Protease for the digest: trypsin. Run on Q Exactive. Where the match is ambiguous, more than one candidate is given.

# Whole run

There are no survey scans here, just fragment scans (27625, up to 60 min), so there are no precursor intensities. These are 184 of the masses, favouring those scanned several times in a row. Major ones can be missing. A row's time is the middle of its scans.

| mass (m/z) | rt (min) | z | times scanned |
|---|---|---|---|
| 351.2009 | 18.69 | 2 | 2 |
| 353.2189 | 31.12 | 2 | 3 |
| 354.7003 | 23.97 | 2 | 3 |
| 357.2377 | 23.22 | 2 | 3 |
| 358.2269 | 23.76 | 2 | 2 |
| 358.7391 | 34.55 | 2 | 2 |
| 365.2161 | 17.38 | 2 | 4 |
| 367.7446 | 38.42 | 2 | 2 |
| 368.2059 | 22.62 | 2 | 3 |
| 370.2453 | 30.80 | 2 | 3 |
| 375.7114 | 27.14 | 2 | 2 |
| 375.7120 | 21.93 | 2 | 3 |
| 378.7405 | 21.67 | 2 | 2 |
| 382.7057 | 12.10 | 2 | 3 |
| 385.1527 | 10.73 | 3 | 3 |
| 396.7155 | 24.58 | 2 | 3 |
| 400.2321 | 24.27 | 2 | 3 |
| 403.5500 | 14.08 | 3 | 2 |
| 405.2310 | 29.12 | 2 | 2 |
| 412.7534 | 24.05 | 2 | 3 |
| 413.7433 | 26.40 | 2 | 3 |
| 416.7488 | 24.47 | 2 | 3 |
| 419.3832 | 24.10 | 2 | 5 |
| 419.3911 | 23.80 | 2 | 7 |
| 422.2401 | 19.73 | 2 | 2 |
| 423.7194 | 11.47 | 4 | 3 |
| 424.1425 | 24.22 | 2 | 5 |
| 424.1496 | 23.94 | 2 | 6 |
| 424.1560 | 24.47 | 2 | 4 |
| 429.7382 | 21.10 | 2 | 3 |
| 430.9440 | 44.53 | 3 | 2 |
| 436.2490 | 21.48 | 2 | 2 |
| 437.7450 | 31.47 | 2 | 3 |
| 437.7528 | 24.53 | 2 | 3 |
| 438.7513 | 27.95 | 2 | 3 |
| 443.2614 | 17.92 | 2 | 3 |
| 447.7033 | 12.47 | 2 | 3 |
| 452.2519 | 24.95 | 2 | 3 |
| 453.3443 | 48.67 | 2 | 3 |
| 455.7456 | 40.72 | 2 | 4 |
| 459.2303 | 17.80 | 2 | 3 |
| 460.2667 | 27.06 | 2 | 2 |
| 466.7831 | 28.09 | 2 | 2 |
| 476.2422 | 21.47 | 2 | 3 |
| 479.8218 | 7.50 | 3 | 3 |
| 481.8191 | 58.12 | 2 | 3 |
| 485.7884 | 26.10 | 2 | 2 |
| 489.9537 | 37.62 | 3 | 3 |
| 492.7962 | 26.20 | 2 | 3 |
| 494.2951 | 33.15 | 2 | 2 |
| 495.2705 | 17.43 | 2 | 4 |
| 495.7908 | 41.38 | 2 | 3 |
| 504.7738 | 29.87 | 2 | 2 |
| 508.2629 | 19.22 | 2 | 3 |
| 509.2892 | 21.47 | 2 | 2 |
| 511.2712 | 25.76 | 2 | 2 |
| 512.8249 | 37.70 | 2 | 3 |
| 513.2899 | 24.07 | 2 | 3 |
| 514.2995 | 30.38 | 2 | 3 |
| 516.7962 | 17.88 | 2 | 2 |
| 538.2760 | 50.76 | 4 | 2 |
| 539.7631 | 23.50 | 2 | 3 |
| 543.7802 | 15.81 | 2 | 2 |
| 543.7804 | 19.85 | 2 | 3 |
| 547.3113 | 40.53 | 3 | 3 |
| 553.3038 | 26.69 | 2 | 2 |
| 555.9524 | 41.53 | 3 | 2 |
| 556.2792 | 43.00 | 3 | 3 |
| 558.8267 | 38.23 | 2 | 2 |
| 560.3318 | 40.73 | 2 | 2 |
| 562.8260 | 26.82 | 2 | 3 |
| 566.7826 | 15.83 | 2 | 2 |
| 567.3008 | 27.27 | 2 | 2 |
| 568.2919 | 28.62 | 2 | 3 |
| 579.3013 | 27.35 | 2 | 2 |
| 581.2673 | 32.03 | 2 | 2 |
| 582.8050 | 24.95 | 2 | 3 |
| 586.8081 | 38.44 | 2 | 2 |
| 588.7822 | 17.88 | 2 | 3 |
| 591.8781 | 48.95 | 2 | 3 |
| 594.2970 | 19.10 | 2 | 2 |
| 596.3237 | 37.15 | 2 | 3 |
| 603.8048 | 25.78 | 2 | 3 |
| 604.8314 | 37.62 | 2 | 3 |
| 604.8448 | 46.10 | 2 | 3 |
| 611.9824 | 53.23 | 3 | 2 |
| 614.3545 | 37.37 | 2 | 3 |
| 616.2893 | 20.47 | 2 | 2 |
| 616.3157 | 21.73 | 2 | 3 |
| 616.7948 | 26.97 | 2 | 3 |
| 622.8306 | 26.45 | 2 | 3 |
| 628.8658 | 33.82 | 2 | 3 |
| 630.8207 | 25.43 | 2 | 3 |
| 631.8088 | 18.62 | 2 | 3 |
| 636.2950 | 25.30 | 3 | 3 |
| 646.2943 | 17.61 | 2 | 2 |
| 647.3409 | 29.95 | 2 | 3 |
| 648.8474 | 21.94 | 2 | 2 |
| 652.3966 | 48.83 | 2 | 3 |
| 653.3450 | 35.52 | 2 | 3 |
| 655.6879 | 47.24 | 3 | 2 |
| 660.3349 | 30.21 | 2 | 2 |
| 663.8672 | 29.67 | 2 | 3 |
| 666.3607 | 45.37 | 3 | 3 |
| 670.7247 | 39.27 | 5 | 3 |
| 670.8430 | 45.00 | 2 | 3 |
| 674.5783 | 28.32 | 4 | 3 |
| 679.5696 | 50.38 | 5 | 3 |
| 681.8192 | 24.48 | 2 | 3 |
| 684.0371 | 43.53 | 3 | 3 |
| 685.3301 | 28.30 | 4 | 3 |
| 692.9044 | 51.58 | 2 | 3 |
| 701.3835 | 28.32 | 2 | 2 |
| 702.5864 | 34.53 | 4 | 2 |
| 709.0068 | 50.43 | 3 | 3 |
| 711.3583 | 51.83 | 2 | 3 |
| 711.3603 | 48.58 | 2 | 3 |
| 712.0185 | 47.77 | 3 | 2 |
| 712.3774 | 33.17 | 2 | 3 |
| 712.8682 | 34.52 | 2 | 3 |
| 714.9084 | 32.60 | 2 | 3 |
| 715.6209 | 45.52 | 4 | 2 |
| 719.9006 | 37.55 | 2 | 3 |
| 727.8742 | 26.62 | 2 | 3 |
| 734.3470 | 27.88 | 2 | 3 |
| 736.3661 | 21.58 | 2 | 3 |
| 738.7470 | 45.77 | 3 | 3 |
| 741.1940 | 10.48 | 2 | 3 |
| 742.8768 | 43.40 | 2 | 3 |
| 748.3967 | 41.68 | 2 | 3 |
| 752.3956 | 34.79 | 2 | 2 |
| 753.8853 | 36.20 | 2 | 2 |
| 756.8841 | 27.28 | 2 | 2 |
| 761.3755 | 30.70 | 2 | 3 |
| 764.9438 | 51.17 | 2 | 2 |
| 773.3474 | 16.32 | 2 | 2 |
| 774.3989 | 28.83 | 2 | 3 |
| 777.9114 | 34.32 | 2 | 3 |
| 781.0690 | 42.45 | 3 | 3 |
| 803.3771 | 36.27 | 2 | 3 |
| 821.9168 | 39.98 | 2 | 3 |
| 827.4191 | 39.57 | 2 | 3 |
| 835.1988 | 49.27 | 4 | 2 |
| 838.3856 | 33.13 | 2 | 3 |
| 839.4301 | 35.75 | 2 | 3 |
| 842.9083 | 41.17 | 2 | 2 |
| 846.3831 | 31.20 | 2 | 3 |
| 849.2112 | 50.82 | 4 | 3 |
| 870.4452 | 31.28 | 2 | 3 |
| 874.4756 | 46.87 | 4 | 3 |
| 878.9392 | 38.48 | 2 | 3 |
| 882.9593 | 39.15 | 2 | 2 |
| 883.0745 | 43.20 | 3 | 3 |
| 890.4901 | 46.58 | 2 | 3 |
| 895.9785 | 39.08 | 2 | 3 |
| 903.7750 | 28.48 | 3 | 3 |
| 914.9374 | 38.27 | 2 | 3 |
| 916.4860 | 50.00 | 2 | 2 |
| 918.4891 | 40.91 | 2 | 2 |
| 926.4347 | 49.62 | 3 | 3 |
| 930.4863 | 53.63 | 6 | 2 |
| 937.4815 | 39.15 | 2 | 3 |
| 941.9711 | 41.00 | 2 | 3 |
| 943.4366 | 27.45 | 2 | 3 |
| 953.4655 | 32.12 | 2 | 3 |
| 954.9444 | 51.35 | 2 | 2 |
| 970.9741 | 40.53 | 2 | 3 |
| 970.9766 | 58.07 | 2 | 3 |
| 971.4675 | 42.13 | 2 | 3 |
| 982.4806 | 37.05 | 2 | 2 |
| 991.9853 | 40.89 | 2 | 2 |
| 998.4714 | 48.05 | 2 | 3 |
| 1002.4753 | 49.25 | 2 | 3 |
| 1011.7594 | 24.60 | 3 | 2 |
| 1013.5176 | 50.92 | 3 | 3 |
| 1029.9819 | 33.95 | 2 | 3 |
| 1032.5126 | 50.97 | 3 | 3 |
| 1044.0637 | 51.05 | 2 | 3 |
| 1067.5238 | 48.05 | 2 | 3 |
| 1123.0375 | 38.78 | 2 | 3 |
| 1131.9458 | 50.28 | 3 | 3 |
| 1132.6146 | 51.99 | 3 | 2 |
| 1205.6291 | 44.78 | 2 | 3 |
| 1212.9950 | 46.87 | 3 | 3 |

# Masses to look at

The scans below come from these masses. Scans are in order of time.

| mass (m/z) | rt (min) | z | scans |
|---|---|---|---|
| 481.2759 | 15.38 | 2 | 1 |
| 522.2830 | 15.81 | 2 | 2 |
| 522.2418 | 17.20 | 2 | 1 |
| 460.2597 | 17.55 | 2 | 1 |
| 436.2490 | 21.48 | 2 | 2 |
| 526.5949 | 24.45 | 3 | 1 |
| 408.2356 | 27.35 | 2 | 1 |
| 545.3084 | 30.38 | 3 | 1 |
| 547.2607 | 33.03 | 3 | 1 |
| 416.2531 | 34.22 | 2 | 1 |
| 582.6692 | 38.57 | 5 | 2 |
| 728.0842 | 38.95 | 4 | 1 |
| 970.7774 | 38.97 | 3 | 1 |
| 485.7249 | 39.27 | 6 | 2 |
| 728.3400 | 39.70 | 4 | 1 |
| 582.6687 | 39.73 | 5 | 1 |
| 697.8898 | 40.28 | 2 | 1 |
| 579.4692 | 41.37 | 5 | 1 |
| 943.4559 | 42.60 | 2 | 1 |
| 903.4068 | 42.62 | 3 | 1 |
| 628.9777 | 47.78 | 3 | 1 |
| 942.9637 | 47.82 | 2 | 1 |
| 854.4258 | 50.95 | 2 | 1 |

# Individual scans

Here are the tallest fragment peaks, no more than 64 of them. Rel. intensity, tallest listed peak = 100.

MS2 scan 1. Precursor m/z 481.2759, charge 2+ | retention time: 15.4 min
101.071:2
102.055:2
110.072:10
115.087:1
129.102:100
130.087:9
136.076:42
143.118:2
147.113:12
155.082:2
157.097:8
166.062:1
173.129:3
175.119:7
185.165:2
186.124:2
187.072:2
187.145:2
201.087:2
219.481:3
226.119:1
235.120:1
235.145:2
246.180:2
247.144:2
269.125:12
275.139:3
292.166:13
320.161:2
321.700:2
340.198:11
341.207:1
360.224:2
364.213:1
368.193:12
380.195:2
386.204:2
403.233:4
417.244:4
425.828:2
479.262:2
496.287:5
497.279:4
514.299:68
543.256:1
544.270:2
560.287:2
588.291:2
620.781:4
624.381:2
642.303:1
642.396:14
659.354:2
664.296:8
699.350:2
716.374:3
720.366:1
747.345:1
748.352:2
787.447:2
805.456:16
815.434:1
Explained peaks: 147.113 [y1], 246.180 [y2], 360.224 [y3], 417.244 [y4], 514.299 [y5], 642.396 [y6], 321.700 [y6²⁺], 805.456 [y7], 403.233 [y7²⁺], 157.097 [b2], 320.161 [b3], 716.374 [b7], 815.434 [b8], 130.087 [y1-NH3], 699.350 [b7-NH3], 129.102 [a2], 292.166 [a3], 787.447 [a8], 155.082 [int(PG)], 269.125 [int(PGN)], 368.193 [int(PGNV)], 136.076 [imm Y]
Likeliest peptide: GVYKPGNVK
Estimated confidence: 0.99

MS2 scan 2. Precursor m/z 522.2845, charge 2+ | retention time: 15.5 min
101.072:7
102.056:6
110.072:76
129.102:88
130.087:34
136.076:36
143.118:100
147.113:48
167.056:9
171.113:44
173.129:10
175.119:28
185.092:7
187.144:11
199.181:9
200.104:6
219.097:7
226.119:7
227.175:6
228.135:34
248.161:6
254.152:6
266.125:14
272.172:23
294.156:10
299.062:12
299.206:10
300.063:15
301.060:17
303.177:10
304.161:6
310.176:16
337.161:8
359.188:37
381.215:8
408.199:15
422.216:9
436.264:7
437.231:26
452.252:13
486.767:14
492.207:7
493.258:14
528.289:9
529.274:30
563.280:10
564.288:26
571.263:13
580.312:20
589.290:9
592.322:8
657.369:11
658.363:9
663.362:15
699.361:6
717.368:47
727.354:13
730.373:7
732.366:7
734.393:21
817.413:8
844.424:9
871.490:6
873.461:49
Explained peaks: 147.113 [y1], 310.176 [y2], 381.215 [y3], 452.252 [y4], 580.312 [y5], 717.368 [y6], 359.188 [y6²⁺], 873.461 [y8], 437.231 [y8²⁺], 486.767 [y9²⁺], 171.113 [b2], 228.135 [b3], 592.322 [b6], 663.362 [b7], 734.393 [b8], 129.102 [y1-H2O], 130.087 [y1-NH3], 563.280 [y5-NH3], 143.118 [a2], 200.104 [int(QA)], 266.125 [int(HQ)], 294.156 [int(GVH)], 337.161 [int(HQA)], 408.199 [int(HQAA)], 422.216 [int(GVHQ)], 101.072 [imm Q], 110.072 [imm H], 136.076 [imm Y]
Likeliest peptide: AVGVHQAAYK
Estimated confidence: 0.99

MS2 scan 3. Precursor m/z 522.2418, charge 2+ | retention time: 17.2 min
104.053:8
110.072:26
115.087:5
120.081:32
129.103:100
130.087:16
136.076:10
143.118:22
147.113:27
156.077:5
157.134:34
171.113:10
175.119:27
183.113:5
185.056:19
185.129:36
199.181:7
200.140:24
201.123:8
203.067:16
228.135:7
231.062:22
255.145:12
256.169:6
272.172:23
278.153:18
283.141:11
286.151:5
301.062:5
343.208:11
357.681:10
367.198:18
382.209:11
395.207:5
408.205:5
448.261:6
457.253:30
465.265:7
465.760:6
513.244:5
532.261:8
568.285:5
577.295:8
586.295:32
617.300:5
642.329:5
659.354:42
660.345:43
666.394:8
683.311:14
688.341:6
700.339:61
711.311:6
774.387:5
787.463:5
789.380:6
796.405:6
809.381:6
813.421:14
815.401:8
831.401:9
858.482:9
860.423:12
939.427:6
Explained peaks: 175.119 [y1], 272.172 [y2], 343.208 [y3], 457.253 [y4], 586.295 [y5], 700.339 [y6], 813.421 [y7], 231.062 [b2], 255.145 [y2-NH3], 568.285 [y5-H2O], 683.311 [y6-NH3], 203.067 [a2], 283.141 [int(NAP)]
Likeliest peptide: DDLNENAPR
Estimated confidence: 0.99

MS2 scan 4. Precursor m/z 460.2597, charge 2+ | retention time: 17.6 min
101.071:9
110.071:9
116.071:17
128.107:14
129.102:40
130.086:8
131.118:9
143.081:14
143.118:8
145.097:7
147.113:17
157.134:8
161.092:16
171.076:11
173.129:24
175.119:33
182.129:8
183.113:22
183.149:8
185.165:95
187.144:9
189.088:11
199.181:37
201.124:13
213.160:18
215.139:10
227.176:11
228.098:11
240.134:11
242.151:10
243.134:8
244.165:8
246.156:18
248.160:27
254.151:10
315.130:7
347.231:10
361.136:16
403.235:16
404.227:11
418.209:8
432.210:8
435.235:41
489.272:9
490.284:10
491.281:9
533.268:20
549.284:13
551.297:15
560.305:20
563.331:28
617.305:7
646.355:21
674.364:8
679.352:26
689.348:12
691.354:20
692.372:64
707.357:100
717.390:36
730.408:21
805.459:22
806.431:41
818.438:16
Explained peaks: 147.113 [y1], 248.160 [y2], 347.231 [y3], 549.284 [y5], 707.357 [y7], 806.431 [y8], 213.160 [b2], 129.102 [y1-H2O], 130.086 [y1-NH3], 689.348 [y7-H2O], 185.165 [a2], 361.136 [int(GTSD)]
Likeliest peptide: IVGTSDVTK
Estimated confidence: 0.99

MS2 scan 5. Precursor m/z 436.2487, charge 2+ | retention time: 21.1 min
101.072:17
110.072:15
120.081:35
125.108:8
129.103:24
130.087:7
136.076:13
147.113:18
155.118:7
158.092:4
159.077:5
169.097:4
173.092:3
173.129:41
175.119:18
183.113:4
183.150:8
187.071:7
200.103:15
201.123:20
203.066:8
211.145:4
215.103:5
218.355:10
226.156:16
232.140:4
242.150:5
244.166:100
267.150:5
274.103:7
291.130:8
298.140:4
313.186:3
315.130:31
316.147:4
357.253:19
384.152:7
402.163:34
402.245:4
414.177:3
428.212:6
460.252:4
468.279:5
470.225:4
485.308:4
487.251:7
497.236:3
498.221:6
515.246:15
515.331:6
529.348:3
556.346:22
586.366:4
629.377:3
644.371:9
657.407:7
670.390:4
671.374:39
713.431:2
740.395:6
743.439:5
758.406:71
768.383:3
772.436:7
Explained peaks: 147.113 [y1], 244.166 [y2], 357.253 [y3], 485.308 [y4], 556.346 [y5], 671.374 [y6], 758.406 [y7], 201.123 [b2], 316.147 [b3], 515.246 [b5], 129.103 [y1-H2O], 130.087 [y1-NH3], 226.156 [y2-H2O], 468.279 [y4-NH3], 740.395 [y7-H2O], 183.113 [b2-H2O], 298.140 [b3-H2O], 497.236 [b5-H2O], 498.221 [b5-NH3], 173.129 [a2], 487.251 [a5], 159.077 [int(DA-CO)], 183.150 [int(LP-CO)], 187.071 [int(DA)], 200.103 [int(AQ)], 203.066 [int(SD)], 211.145 [int(LP)], 242.150 [int(QL)], 274.103 [int(SDA)], 313.186 [int(AQL)], 315.130 [int(DAQ)], 402.163 [int(SDAQ)], 428.212 [int(DAQL)], 101.072 [imm Q]
Likeliest peptide: LSDAQLPK
Estimated confidence: 0.99

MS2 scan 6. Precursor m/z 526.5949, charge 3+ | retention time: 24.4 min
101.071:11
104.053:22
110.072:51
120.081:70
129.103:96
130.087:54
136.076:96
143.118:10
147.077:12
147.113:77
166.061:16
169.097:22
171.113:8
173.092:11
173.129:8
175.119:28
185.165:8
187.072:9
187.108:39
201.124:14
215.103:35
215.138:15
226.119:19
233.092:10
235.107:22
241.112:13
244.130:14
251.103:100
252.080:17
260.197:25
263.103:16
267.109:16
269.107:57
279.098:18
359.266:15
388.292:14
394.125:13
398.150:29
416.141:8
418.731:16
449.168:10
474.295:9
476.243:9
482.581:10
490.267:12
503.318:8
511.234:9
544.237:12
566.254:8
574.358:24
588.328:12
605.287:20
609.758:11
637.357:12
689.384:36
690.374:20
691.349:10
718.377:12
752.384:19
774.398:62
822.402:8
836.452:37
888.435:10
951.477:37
Explained peaks: 147.113 [y1], 260.197 [y2], 359.266 [y3], 474.295 [y4], 637.357 [y5], 752.384 [y6], 482.581 [y12³⁺], 269.107 [b2], 398.150 [b3], 511.234 [b4], 609.758 [b10²⁺], 129.103 [y1-H2O], 130.087 [y1-NH3], 241.112 [a2], 394.125 [int(DYD)], 104.053 [imm M], 110.072 [imm H], 136.076 [imm Y]
Likeliest peptide: MHELADKDYDVIK at M+1
Estimated confidence: 0.99

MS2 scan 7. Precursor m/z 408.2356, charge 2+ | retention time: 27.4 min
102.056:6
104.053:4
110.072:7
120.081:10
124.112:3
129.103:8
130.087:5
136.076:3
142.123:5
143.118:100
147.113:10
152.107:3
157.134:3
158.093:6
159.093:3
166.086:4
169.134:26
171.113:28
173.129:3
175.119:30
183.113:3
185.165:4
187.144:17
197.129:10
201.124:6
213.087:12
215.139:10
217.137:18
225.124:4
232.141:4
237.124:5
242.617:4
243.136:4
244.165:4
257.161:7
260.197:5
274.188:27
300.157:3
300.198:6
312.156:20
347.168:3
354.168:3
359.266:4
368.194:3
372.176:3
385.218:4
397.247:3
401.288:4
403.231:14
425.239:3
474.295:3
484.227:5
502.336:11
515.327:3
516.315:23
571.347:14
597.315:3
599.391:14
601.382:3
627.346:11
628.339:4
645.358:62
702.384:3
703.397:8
Explained peaks: 175.119 [y1], 274.188 [y2], 403.231 [y3], 516.315 [y4], 645.358 [y5], 171.113 [b2], 300.157 [b3], 158.093 [y1-NH3], 257.161 [y2-NH3], 385.218 [y3-H2O], 627.346 [y5-H2O], 143.118 [a2], 215.139 [int(IE-CO)], 225.124 [int(IE-H2O)], 243.136 [int(IE)], 354.168 [int(ELE-H2O)], 372.176 [int(ELE)], 102.056 [imm E]
Likeliest peptide: GIELEVR
Estimated confidence: 0.75
Other possibilities: other, probability 0.25

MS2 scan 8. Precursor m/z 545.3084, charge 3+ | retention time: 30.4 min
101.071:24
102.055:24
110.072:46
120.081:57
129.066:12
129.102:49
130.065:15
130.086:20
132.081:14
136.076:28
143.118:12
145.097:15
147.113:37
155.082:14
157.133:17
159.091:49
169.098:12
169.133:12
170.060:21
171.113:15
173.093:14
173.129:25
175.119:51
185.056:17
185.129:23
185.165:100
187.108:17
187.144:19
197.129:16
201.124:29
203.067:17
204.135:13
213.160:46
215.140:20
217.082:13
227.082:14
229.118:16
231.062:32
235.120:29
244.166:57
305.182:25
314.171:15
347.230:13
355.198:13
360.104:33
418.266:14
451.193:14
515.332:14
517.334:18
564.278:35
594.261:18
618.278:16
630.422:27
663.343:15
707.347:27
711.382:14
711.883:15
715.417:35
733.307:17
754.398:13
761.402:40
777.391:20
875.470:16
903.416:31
Explained peaks: 147.113 [y1], 244.166 [y2], 715.417 [y6], 711.382 [y12²⁺], 213.160 [b2], 129.102 [y1-H2O], 130.086 [y1-NH3], 355.198 [y3-NH3], 185.165 [a2], 314.171 [int(LAE)], 101.071 [imm Q], 102.055 [imm E], 110.072 [imm H], 120.081 [imm F], 711.883 [y12²⁺ isotope]
Likeliest peptide: VLAEQHQLPVFQPK
Estimated confidence: 0.75
Other possibilities: other, probability 0.25
Probably mixed in: DDEVIVLTGK, 2+, precursor 544.80. Ions: 204.135 [y2], 231.062 [b2], 305.182 [y3], 360.104 [b3], 418.266 [y4], 517.334 [y5], 630.422 [y6]

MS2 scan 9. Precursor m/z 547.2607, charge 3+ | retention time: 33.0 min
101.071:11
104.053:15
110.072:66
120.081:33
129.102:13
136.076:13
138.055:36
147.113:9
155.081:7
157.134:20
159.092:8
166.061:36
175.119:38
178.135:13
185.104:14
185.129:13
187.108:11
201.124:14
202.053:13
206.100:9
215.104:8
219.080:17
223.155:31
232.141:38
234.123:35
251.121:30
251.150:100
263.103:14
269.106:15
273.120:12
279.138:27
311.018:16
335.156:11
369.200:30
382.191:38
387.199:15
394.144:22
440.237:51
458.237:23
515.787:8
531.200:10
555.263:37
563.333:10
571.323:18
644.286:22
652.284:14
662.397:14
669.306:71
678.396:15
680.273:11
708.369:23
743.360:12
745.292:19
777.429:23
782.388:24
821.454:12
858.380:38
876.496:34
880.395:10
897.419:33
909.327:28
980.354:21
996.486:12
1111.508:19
Explained peaks: 175.119 [y1], 232.141 [y2], 369.200 [y3], 185.104 [y3²⁺], 440.237 [y4], 555.263 [y5], 669.306 [y6], 335.156 [y6²⁺], 782.388 [y7], 897.419 [y8], 996.486 [y9], 1111.508 [y10], 251.150 [b2], 382.191 [b3], 644.286 [b5], 743.360 [b6], 858.380 [b7], 652.284 [y6-NH3], 880.395 [y8-NH3], 223.155 [a2], 187.108 [int(DV-CO)], 215.104 [int(DV)], 263.103 [int(FD)], 269.106 [int(HM)], 394.144 [int(MFD)], 531.200 [int(HMFD)], 104.053 [imm M], 110.072 [imm H], 120.081 [imm F]
Likeliest peptide: LHMFDVDINDAHGR
Estimated confidence: 0.99
Probably mixed in: AM[Oxidation]VDVFLQR, 2+, precursor 547.79. Ions: 219.080 [b2], 563.333 [y4], 662.397 [y5], 777.429 [y6], 876.496 [y7]

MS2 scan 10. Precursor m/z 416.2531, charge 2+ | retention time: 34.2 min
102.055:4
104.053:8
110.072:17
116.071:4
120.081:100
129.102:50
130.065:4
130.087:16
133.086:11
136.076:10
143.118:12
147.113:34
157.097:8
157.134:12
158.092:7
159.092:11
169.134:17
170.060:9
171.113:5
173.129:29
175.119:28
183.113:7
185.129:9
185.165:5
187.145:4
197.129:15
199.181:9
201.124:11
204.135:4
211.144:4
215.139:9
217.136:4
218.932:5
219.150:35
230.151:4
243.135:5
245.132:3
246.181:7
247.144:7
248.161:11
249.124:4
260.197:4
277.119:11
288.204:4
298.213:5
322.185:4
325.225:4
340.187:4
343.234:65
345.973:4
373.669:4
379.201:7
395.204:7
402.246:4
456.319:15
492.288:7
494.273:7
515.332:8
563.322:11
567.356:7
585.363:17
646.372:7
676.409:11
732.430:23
Explained peaks: 147.113 [y1], 246.181 [y2], 343.234 [y3], 456.319 [y4], 585.363 [y5], 732.430 [y6], 247.144 [b2], 129.102 [y1-H2O], 130.087 [y1-NH3], 325.225 [y3-H2O], 567.356 [y5-H2O], 219.150 [a2], 169.134 [int(PV-CO)], 197.129 [int(PV)], 211.144 [int(LP)], 215.139 [int(EL-CO)], 243.135 [int(EL)], 249.124 [int(FE-CO)], 277.119 [int(FE)], 340.187 [int(ELP)], 102.055 [imm E], 120.081 [imm F]
Likeliest peptide: VFELPVK
Estimated confidence: 0.99

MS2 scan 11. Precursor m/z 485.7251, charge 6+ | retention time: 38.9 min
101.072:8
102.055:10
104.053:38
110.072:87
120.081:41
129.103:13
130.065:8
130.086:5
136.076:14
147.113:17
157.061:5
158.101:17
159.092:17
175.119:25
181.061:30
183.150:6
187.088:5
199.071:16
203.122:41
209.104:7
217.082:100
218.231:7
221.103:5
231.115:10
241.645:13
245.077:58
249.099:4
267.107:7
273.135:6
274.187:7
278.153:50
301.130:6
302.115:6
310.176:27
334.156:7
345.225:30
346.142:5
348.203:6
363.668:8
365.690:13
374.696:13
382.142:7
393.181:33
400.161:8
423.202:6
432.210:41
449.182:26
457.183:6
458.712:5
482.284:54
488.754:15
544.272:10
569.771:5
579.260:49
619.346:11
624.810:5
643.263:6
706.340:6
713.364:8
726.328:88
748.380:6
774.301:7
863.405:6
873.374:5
Explained peaks: 175.119 [y1], 274.187 [y2], 345.225 [y3], 482.284 [y4], 241.645 [y4²⁺], 619.346 [y5], 310.176 [y5²⁺], 748.380 [y6], 374.696 [y6²⁺], 863.405 [y7], 432.210 [y7²⁺], 488.754 [y8²⁺], 624.810 [y11²⁺], 706.340 [y12²⁺], 231.115 [b2], 346.142 [b3], 873.374 [b7], 365.690 [y6-H2O²⁺], 423.202 [y7-H2O²⁺], 544.272 [y9-NH3²⁺], 203.122 [a2], 209.104 [int(HA)], 217.082 [int(DE-CO)], 245.077 [int(DE)], 249.099 [int(EH-H2O)], 267.107 [int(EH)], 273.135 [int(HY-CO)], 301.130 [int(HY)], 348.203 [int(PLH)], 400.161 [int(DFH)], 457.183 [int(DFHG)], 101.072 [imm Q], 102.055 [imm E], 104.053 [imm M], 110.072 [imm H], 120.081 [imm F], 136.076 [imm Y], 159.092 [imm W]
Likeliest peptide: MVDFHGWMM[Oxidation]PLHYGSQIDEHHAVR
Estimated confidence: 0.35
Other possibilities: MVDFHGWMM[Oxidation]PLHYGSQLDEHHAVR, probability 0.35; MVDFHGWM[Oxidation]MPLHYGSQIDEHHAVR, probability 0.30

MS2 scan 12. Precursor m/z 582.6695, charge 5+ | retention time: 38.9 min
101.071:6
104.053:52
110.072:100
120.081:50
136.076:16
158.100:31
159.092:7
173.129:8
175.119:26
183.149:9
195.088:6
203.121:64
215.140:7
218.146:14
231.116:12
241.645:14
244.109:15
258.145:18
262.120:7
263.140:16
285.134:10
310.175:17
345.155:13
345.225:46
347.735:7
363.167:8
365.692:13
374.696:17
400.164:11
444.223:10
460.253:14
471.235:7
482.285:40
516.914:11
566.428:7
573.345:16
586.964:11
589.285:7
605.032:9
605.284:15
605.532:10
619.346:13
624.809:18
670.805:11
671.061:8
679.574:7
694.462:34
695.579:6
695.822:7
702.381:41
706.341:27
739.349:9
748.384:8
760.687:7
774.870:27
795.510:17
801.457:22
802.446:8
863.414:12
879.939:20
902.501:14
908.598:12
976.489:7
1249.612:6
Explained peaks: 175.119 [y1], 345.225 [y3], 482.285 [y4], 241.645 [y4²⁺], 619.346 [y5], 310.175 [y5²⁺], 748.384 [y6], 374.696 [y6²⁺], 863.414 [y7], 976.489 [y8], 624.809 [y11²⁺], 706.341 [y12²⁺], 774.870 [y13²⁺], 516.914 [y13³⁺], 879.939 [y15²⁺], 586.964 [y15³⁺], 760.687 [y19³⁺], 231.116 [b2], 365.692 [y6-H2O²⁺], 203.121 [a2], 195.088 [int(HG)], 244.109 [int(GW)], 285.134 [int(FH)], 400.164 [int(DFH)], 471.235 [int(LHYG)], 101.071 [imm Q], 104.053 [imm M], 110.072 [imm H], 120.081 [imm F], 136.076 [imm Y], 159.092 [imm W]
Likeliest peptide: MVDFHGWMM[Oxidation]PLHYGSQIDEHHAVR
Estimated confidence: 0.35
Other possibilities: MVDFHGWM[Oxidation]MPLHYGSQIDEHHAVR, probability 0.30; MVDFHGWM[Oxidation]MPLHYGSQLDEHHAVR, probability 0.30

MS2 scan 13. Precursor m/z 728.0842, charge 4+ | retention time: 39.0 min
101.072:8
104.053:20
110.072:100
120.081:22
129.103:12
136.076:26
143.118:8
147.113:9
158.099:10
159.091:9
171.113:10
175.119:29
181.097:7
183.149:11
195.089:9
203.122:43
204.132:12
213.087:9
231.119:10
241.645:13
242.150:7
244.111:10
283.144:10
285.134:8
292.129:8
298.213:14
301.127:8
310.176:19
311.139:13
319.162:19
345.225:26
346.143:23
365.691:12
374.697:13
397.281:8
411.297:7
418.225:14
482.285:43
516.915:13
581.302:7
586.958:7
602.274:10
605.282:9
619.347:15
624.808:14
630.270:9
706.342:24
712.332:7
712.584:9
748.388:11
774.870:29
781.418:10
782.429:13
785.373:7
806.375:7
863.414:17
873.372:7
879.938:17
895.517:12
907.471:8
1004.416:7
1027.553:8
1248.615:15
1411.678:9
Explained peaks: 175.119 [y1], 345.225 [y3], 482.285 [y4], 241.645 [y4²⁺], 619.347 [y5], 310.176 [y5²⁺], 748.388 [y6], 374.697 [y6²⁺], 863.414 [y7], 1248.615 [y11], 624.808 [y11²⁺], 1411.678 [y12], 706.342 [y12²⁺], 774.870 [y13²⁺], 516.915 [y13³⁺], 879.938 [y15²⁺], 586.958 [y15³⁺], 806.375 [y20³⁺], 231.119 [b2], 346.143 [b3], 630.270 [b5], 873.372 [b7], 1004.416 [b8], 365.691 [y6-H2O²⁺], 203.122 [a2], 602.274 [a5], 143.118 [int(AV-CO)], 171.113 [int(AV)], 195.089 [int(HG)], 242.150 [int(QI)], 244.111 [int(GW)], 285.134 [int(FH)], 101.072 [imm Q], 104.053 [imm M], 110.072 [imm H], 120.081 [imm F], 136.076 [imm Y], 159.091 [imm W]
Likeliest peptide: MVDFHGWMM[Oxidation]PLHYGSQIDEHHAVR
Estimated confidence: 0.50
Other possibilities: MVDFHGWMM[Oxidation]PLHYGSQLDEHHAVR, probability 0.50
Leucine and isoleucine cannot be told apart here.

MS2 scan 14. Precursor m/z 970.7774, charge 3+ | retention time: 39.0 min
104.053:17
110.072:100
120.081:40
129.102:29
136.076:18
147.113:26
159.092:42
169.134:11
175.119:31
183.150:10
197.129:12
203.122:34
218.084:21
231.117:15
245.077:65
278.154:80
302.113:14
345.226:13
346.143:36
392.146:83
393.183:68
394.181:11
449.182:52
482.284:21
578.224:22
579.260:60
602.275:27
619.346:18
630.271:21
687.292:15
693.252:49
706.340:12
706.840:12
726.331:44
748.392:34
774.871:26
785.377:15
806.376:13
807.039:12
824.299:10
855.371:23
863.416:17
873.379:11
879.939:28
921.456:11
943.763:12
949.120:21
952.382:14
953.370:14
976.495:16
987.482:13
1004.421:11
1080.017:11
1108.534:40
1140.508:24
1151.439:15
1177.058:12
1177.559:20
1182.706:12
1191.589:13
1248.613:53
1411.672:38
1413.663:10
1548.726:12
Explained peaks: 175.119 [y1], 345.226 [y3], 482.284 [y4], 619.346 [y5], 748.392 [y6], 863.416 [y7], 976.495 [y8], 1191.589 [y10], 1248.613 [y11], 1411.672 [y12], 706.340 [y12²⁺], 1548.726 [y13], 774.871 [y13²⁺], 879.939 [y15²⁺], 231.117 [b2], 346.143 [b3], 630.271 [b5], 687.292 [b6], 873.379 [b7], 1004.421 [b8], 1151.439 [b9], 855.371 [b7-H2O], 203.122 [a2], 602.275 [a5], 245.077 [int(DE)], 104.053 [imm M], 110.072 [imm H], 120.081 [imm F], 136.076 [imm Y], 159.092 [imm W], 706.840 [y12²⁺ isotope]
Likeliest peptide: MVDFHGWMM[Oxidation]PLHYGSQIDEHHAVR at M+1
Estimated confidence: 0.40
Other possibilities: MVDFHGWMM[Oxidation]PLHYGSQLDEHHAVR at M+1, probability 0.40; MVDFHGWM[Oxidation]MPLHYGSQIDEHHAVR at M+1, probability 0.15

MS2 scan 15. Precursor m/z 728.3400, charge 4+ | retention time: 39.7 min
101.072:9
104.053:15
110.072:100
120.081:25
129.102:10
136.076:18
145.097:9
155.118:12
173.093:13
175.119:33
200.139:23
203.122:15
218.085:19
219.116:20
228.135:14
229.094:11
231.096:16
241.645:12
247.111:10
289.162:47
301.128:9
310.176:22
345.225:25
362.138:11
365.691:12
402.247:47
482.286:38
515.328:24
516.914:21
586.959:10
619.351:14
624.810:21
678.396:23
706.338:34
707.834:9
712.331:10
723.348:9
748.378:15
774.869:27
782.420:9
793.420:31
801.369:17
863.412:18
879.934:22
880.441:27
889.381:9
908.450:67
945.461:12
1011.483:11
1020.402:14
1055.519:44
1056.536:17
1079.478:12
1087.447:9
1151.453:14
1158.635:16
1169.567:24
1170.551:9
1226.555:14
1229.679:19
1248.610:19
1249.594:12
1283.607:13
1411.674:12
Explained peaks: 175.119 [y1], 345.225 [y3], 482.286 [y4], 241.645 [y4²⁺], 619.351 [y5], 310.176 [y5²⁺], 748.378 [y6], 863.412 [y7], 1248.610 [y11], 624.810 [y11²⁺], 1411.674 [y12], 706.338 [y12²⁺], 774.869 [y13²⁺], 516.914 [y13³⁺], 879.934 [y15²⁺], 586.959 [y15³⁺], 945.461 [y16²⁺], 247.111 [b2], 362.138 [b3], 889.381 [b7], 1020.402 [b8], 1151.453 [b9], 365.691 [y6-H2O²⁺], 1087.447 [b9-CH4SO], 219.116 [a2], 301.128 [int(HY)], 101.072 [imm Q], 104.053 [imm M], 110.072 [imm H], 120.081 [imm F], 136.076 [imm Y], 880.441 [y15²⁺ isotope]
Likeliest peptide: M[Oxidation]VDFHGWMMPLHYGSQIDEHHAVR at M+1
Estimated confidence: 0.45
Other possibilities: M[Oxidation]VDFHGWMMPLHYGSQLDEHHAVR at M+1, probability 0.45
Leucine and isoleucine cannot be told apart here.

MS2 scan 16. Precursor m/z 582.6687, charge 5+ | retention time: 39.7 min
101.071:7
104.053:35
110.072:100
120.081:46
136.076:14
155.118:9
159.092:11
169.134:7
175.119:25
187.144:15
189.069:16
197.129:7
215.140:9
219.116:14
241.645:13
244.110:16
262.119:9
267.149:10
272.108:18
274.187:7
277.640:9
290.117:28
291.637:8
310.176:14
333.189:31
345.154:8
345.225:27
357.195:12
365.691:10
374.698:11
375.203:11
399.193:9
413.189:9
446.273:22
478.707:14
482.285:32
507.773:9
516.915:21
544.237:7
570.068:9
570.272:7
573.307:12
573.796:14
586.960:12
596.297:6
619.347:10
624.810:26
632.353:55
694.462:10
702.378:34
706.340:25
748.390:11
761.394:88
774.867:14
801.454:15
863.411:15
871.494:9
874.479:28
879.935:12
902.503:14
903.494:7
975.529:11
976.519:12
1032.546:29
Explained peaks: 175.119 [y1], 274.187 [y2], 345.225 [y3], 482.285 [y4], 241.645 [y4²⁺], 619.347 [y5], 310.176 [y5²⁺], 748.390 [y6], 374.698 [y6²⁺], 863.411 [y7], 596.297 [y10²⁺], 624.810 [y11²⁺], 706.340 [y12²⁺], 774.867 [y13²⁺], 516.915 [y13³⁺], 879.935 [y15²⁺], 586.960 [y15³⁺], 365.691 [y6-H2O²⁺], 244.110 [int(GW)], 101.071 [imm Q], 104.053 [imm M], 110.072 [imm H], 120.081 [imm F], 136.076 [imm Y], 159.092 [imm W]
Likeliest peptide: MVDFHGWMM[Oxidation]PLHYGSQIDEHHAVR
Estimated confidence: 0.30
Other possibilities: MVDFHGWM[Oxidation]MPLHYGSQIDEHHAVR, probability 0.30; M[Oxidation]VDFHGWMMPLHYGSQIDEHHAVR, probability 0.20; M[Oxidation]VDFHGWMMPLHYGSQLDEHHAVR, probability 0.20
Probably mixed in: MGTIEWLGTR, 2+, precursor 582.30. Ions: 189.069 [b2], 290.117 [b3], 333.189 [y3], 446.273 [y4], 632.353 [y5], 761.394 [y6], 874.479 [y7], 975.529 [y8], 1032.546 [y9]

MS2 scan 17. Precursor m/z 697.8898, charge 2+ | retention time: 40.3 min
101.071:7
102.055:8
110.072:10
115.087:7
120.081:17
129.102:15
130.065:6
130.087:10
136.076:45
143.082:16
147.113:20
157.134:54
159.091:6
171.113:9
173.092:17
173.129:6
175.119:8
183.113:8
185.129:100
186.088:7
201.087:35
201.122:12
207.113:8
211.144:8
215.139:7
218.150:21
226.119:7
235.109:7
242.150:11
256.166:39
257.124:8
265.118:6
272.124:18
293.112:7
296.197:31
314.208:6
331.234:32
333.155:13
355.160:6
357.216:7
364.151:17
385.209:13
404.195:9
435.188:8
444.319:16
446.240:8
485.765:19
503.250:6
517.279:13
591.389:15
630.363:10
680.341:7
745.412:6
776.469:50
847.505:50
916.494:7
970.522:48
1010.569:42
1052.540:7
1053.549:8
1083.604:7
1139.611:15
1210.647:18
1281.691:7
Explained peaks: 147.113 [y1], 218.150 [y2], 331.234 [y3], 444.319 [y4], 591.389 [y5], 776.469 [y7], 847.505 [y8], 1010.569 [y9], 1139.611 [y10], 1210.647 [y11], 1281.691 [y12], 185.129 [b2], 256.166 [b3], 385.209 [b4], 129.102 [y1-H2O], 130.087 [y1-NH3], 201.122 [y2-NH3], 314.208 [y3-NH3], 157.134 [a2], 357.216 [a4], 115.087 [int(AA-CO)], 143.082 [int(AA)], 173.092 [int(AE-CO)], 186.088 [int(GQ)], 201.087 [int(AE)], 207.113 [int(YA-CO)], 235.109 [int(YA)], 257.124 [int(AGQ)], 265.118 [int(EY-CO)], 272.124 [int(AAE)], 293.112 [int(EY)], 333.155 [int(GQF)], 364.151 [int(AEY)], 404.195 [int(AGQF)], 435.188 [int(AAEY)], 446.240 [int(GQFI)], 101.071 [imm Q], 102.055 [imm E], 120.081 [imm F], 136.076 [imm Y]
Likeliest peptide: LAAEYAGQFILAK
Estimated confidence: 0.85
Other possibilities: LAAEYAGQFLLAK, probability 0.15
Leucine and isoleucine cannot be told apart here.

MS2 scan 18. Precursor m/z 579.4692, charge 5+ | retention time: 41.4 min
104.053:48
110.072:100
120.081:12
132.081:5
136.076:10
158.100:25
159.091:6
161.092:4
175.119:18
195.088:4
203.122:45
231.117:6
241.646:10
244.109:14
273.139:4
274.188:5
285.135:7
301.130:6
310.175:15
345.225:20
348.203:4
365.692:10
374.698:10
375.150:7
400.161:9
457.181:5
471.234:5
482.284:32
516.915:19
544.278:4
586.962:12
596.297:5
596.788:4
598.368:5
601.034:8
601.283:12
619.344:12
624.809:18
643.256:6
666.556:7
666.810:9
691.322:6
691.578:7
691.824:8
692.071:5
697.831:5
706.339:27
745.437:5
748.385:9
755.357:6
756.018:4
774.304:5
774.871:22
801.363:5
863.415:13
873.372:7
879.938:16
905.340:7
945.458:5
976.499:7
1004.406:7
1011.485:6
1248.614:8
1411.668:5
Explained peaks: 175.119 [y1], 274.188 [y2], 345.225 [y3], 482.284 [y4], 241.646 [y4²⁺], 619.344 [y5], 310.175 [y5²⁺], 748.385 [y6], 374.698 [y6²⁺], 863.415 [y7], 976.499 [y8], 596.297 [y10²⁺], 1248.614 [y11], 624.809 [y11²⁺], 1411.668 [y12], 706.339 [y12²⁺], 471.234 [y12³⁺], 774.871 [y13²⁺], 516.915 [y13³⁺], 879.938 [y15²⁺], 586.962 [y15³⁺], 945.458 [y16²⁺], 755.357 [y19³⁺], 231.117 [b2], 873.372 [b7], 1004.406 [b8], 365.692 [y6-H2O²⁺], 697.831 [y12-NH3²⁺], 203.122 [a2], 195.088 [int(HG)], 244.109 [int(GW)], 285.135 [int(FH)], 301.130 [int(HY)], 348.203 [int(PLH)], 375.150 [int(GWM)], 400.161 [int(DFH)], 457.181 [int(DFHG)], 104.053 [imm M], 110.072 [imm H], 120.081 [imm F], 136.076 [imm Y], 159.091 [imm W]
Likeliest peptide: MVDFHGWMMPLHYGSQIDEHHAVR
Estimated confidence: 0.50
Other possibilities: MVDFHGWMMPLHYGSQLDEHHAVR, probability 0.50
Leucine and isoleucine cannot be told apart here.

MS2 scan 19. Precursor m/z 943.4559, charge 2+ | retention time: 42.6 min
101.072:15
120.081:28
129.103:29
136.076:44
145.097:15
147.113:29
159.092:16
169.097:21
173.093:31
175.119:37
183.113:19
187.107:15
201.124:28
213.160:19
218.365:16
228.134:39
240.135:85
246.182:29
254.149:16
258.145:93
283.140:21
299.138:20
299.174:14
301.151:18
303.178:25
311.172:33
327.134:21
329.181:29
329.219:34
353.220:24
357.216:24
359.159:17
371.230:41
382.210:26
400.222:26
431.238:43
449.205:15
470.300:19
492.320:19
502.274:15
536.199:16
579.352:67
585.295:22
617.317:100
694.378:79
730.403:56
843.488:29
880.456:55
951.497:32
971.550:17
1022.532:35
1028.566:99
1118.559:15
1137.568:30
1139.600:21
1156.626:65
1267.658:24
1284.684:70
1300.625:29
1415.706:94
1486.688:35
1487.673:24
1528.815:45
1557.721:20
Explained peaks: 147.113 [y1], 246.182 [y2], 492.320 [y4], 579.352 [y5], 694.378 [y6], 880.456 [y7], 951.497 [y8], 1022.532 [y9], 1137.568 [y10], 1300.625 [y11], 1486.688 [y13], 1557.721 [y14], 228.134 [b3], 329.181 [b4], 400.222 [b5], 129.103 [y1-H2O], 311.172 [b4-H2O], 382.210 [b5-H2O], 101.072 [a2], 240.135 [int(GVT-H2O)], 258.145 [int(GVT)], 359.159 [int(TAAD)], 449.205 [int(N[Deamidated]SFV)], 120.081 [imm F], 136.076 [imm Y], 159.092 [imm W]
Likeliest peptide: AGVTAADYDAAWN[Deamidated]SFVVK
Estimated confidence: 0.99

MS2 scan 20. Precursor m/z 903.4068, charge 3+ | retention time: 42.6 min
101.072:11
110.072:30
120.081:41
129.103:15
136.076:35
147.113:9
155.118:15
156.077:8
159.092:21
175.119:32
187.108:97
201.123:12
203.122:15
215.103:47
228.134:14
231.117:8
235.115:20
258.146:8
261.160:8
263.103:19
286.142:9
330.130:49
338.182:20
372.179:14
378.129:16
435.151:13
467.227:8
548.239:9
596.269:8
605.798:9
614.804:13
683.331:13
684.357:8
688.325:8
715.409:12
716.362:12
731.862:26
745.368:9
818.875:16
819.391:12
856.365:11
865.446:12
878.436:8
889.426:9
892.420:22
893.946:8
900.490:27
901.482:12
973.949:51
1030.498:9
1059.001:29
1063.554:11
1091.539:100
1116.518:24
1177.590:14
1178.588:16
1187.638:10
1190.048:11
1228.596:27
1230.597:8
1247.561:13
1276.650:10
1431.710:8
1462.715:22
Explained peaks: 175.119 [y1], 338.182 [y2], 467.227 [y3], 596.269 [y4], 865.446 [y7], 1091.539 [y9], 1228.596 [y10], 614.804 [y10²⁺], 683.331 [y11²⁺], 1462.715 [y12], 731.862 [y12²⁺], 818.875 [y13²⁺], 892.420 [y14²⁺], 973.949 [y15²⁺], 1030.498 [y16²⁺], 1059.001 [y17²⁺], 1116.518 [y18²⁺], 1190.048 [y19²⁺], 1247.561 [y20²⁺], 215.103 [b2], 330.130 [b3], 605.798 [y10-H2O²⁺], 187.108 [a2], 263.103 [int(DF)], 286.142 [int(DGI)], 372.179 [int(PHH)], 378.129 [int(DFD)], 435.151 [int(DFDG)], 110.072 [imm H], 120.081 [imm F], 136.076 [imm Y]
Likeliest peptide: DVDFDGIYFC[Propionamide]PHHPEAVVEEYR
Estimated confidence: 0.99

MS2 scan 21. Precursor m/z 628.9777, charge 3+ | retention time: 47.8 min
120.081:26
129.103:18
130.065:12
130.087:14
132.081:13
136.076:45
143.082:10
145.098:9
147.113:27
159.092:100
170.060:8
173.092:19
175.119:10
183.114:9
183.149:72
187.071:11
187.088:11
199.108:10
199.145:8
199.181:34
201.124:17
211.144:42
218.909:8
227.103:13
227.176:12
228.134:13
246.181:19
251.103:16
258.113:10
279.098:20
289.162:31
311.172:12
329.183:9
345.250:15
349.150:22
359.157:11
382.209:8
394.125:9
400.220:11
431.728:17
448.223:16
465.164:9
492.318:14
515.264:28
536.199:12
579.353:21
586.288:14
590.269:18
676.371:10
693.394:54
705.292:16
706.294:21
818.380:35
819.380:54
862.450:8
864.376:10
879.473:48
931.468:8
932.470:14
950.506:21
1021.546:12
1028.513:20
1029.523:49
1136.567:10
Relative to scan 19, this peptide measures about 0.99 Da lighter. Shared peaks include scan 19's b3, b4, b5, y1, y2, y4 and y5. Shifted by that mass: that scan's y6 to 693.394, y7 to 879.473, y8 to 950.506, y9 to 1021.546, y10 to 1136.567.
Explained peaks: 147.113 [y1], 246.181 [y2], 345.250 [y3], 492.318 [y4], 579.353 [y5], 693.394 [y6], 879.473 [y7], 950.506 [y8], 1021.546 [y9], 1136.567 [y10], 228.134 [b3], 329.183 [b4], 400.220 [b5], 586.288 [b7], 864.376 [b9], 129.103 [y1-H2O], 130.087 [y1-NH3], 676.371 [y6-NH3], 862.450 [y7-NH3], 431.728 [y7-NH3²⁺], 311.172 [b4-H2O], 382.209 [b5-H2O], 143.082 [int(AA)], 145.098 [int(TA-CO)], 173.092 [int(TA)], 183.114 [int(VT-H2O)], 187.071 [int(AD)], 199.145 [int(VV)], 201.124 [int(VT)], 251.103 [int(DY-CO)], 279.098 [int(DY)], 349.150 [int(NSF)], 359.157 [int(TAAD)], 394.125 [int(DYD)], 448.223 [int(NSFV)], 465.164 [int(ADYD)], 120.081 [imm F], 136.076 [imm Y], 159.092 [imm W]
Likeliest peptide: AGVTAADYDAAWNSFVVK
Estimated confidence: 0.99
Probably mixed in: ILPIIDWDNR, 2+, precursor 627.85. Ions: 175.119 [y1], 227.176 [b2], 289.162 [y2], 590.269 [y4], 705.292 [y5], 818.380 [y6], 931.468 [y7], 1028.513 [y8]

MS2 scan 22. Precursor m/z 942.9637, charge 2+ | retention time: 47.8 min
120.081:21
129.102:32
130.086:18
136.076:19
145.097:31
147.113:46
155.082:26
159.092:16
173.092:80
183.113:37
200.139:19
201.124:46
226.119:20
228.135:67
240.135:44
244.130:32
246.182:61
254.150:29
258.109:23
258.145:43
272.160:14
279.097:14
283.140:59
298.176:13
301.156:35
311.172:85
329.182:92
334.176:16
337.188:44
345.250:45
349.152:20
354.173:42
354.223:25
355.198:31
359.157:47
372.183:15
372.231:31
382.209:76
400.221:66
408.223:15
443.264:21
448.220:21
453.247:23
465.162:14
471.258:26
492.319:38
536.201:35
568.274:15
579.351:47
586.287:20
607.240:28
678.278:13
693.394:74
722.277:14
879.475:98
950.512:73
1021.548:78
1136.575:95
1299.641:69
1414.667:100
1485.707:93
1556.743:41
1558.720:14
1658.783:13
The same neutral mass as scan 21, in a different charge state and at about the same time. Recurring here: that scan's y3, y4, y5, y6, y7, y8, y9 and y10.
Explained peaks: 147.113 [y1], 246.182 [y2], 345.250 [y3], 492.319 [y4], 579.351 [y5], 693.394 [y6], 879.475 [y7], 950.512 [y8], 1021.548 [y9], 1136.575 [y10], 1299.641 [y11], 1414.667 [y12], 1485.707 [y13], 1556.743 [y14], 228.135 [b3], 329.182 [b4], 400.221 [b5], 471.258 [b6], 586.287 [b7], 129.102 [y1-H2O], 130.086 [y1-NH3], 311.172 [b4-H2O], 382.209 [b5-H2O], 453.247 [b6-H2O], 568.274 [b7-H2O], 200.139 [a3], 443.264 [a6], 145.097 [int(TA-CO)], 155.082 [int(TA-H2O)], 173.092 [int(TA)], 183.113 [int(VT-H2O)], 201.124 [int(VT)], 226.119 [int(TAA-H2O)], 240.135 [int(GVT-H2O)], 244.130 [int(TAA)], 254.150 [int(VTA-H2O)], 258.109 [int(AAD)], 258.145 [int(GVT)], 272.160 [int(VTA)], 279.097 [int(DY)], 334.176 [int(SFV)], 349.152 [int(NSF)], 359.157 [int(TAAD)], 448.220 [int(NSFV)], 465.162 [int(ADYD)], 120.081 [imm F], 136.076 [imm Y], 159.092 [imm W]
Likeliest peptide: AGVTAADYDAAWNSFVVK
Estimated confidence: 0.99

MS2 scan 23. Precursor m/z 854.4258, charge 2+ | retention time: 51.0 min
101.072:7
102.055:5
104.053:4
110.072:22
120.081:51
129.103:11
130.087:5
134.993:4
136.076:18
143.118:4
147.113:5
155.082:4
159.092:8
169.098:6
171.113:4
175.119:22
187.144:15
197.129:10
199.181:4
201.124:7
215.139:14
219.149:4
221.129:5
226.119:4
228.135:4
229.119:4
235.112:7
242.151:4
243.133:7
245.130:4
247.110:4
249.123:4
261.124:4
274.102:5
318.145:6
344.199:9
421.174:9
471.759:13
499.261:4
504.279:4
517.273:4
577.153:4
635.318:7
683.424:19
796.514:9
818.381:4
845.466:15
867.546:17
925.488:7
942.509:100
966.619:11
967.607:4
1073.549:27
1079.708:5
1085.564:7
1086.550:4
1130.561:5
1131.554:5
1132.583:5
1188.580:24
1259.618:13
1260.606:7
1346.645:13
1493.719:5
Explained peaks: 175.119 [y1], 504.279 [y4], 635.318 [y5], 845.466 [y7], 942.509 [y8], 471.759 [y8²⁺], 1188.580 [y10], 1259.618 [y11], 1346.645 [y12], 1493.719 [y13], 215.139 [b2], 925.488 [y8-NH3], 197.129 [b2-H2O], 344.199 [b3-H2O], 187.144 [a2], 201.124 [int(SI)], 221.129 [int(TF-CO)], 243.133 [int(IE)], 245.130 [int(LM)], 249.123 [int(TF)], 274.102 [int(SAD)], 421.174 [int(FSAD)], 102.055 [imm E], 104.053 [imm M], 120.081 [imm F]
Likeliest peptide: LTFSADMPPLMSIER
Estimated confidence: 0.99

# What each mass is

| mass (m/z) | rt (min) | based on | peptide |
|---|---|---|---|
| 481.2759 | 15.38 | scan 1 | GVYKPGNVK |
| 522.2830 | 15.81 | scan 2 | AVGVHQAAYK |
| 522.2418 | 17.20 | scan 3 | DDLNENAPR |
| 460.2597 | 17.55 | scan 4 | IVGTSDVTK |
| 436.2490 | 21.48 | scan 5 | LSDAQLPK |
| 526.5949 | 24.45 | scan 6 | MHELADKDYDVIK at M+1 |
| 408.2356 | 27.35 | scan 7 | GIELEVR (uncertain) |
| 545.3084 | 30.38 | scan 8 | VLAEQHQLPVFQPK (uncertain) |
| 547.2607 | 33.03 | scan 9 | LHMFDVDINDAHGR |
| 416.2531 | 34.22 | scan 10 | VFELPVK |
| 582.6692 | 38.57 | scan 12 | MVDFHGWMM[Oxidation]PLHYGSQIDEHHAVR (site uncertain) |
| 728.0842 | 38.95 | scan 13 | MVDFHGWMM[Oxidation]PLHYGSQIDEHHAVR (I or L uncertain) |
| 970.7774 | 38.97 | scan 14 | MVDFHGWMM[Oxidation]PLHYGSQIDEHHAVR at M+1 (site uncertain) |
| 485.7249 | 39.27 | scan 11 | MVDFHGWMM[Oxidation]PLHYGSQIDEHHAVR (site uncertain) |
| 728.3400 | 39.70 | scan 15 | M[Oxidation]VDFHGWMMPLHYGSQIDEHHAVR at M+1 (I or L uncertain) |
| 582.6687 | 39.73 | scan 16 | MVDFHGWMM[Oxidation]PLHYGSQIDEHHAVR (site uncertain) |
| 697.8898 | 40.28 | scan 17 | LAAEYAGQFILAK |
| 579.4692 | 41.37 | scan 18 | MVDFHGWMMPLHYGSQIDEHHAVR (I or L uncertain) |
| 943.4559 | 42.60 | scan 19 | AGVTAADYDAAWN[Deamidated]SFVVK |
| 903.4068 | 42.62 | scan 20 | DVDFDGIYFC[Propionamide]PHHPEAVVEEYR |
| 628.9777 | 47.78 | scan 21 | AGVTAADYDAAWNSFVVK |
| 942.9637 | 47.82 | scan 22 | AGVTAADYDAAWNSFVVK |
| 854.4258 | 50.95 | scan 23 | LTFSADMPPLMSIER |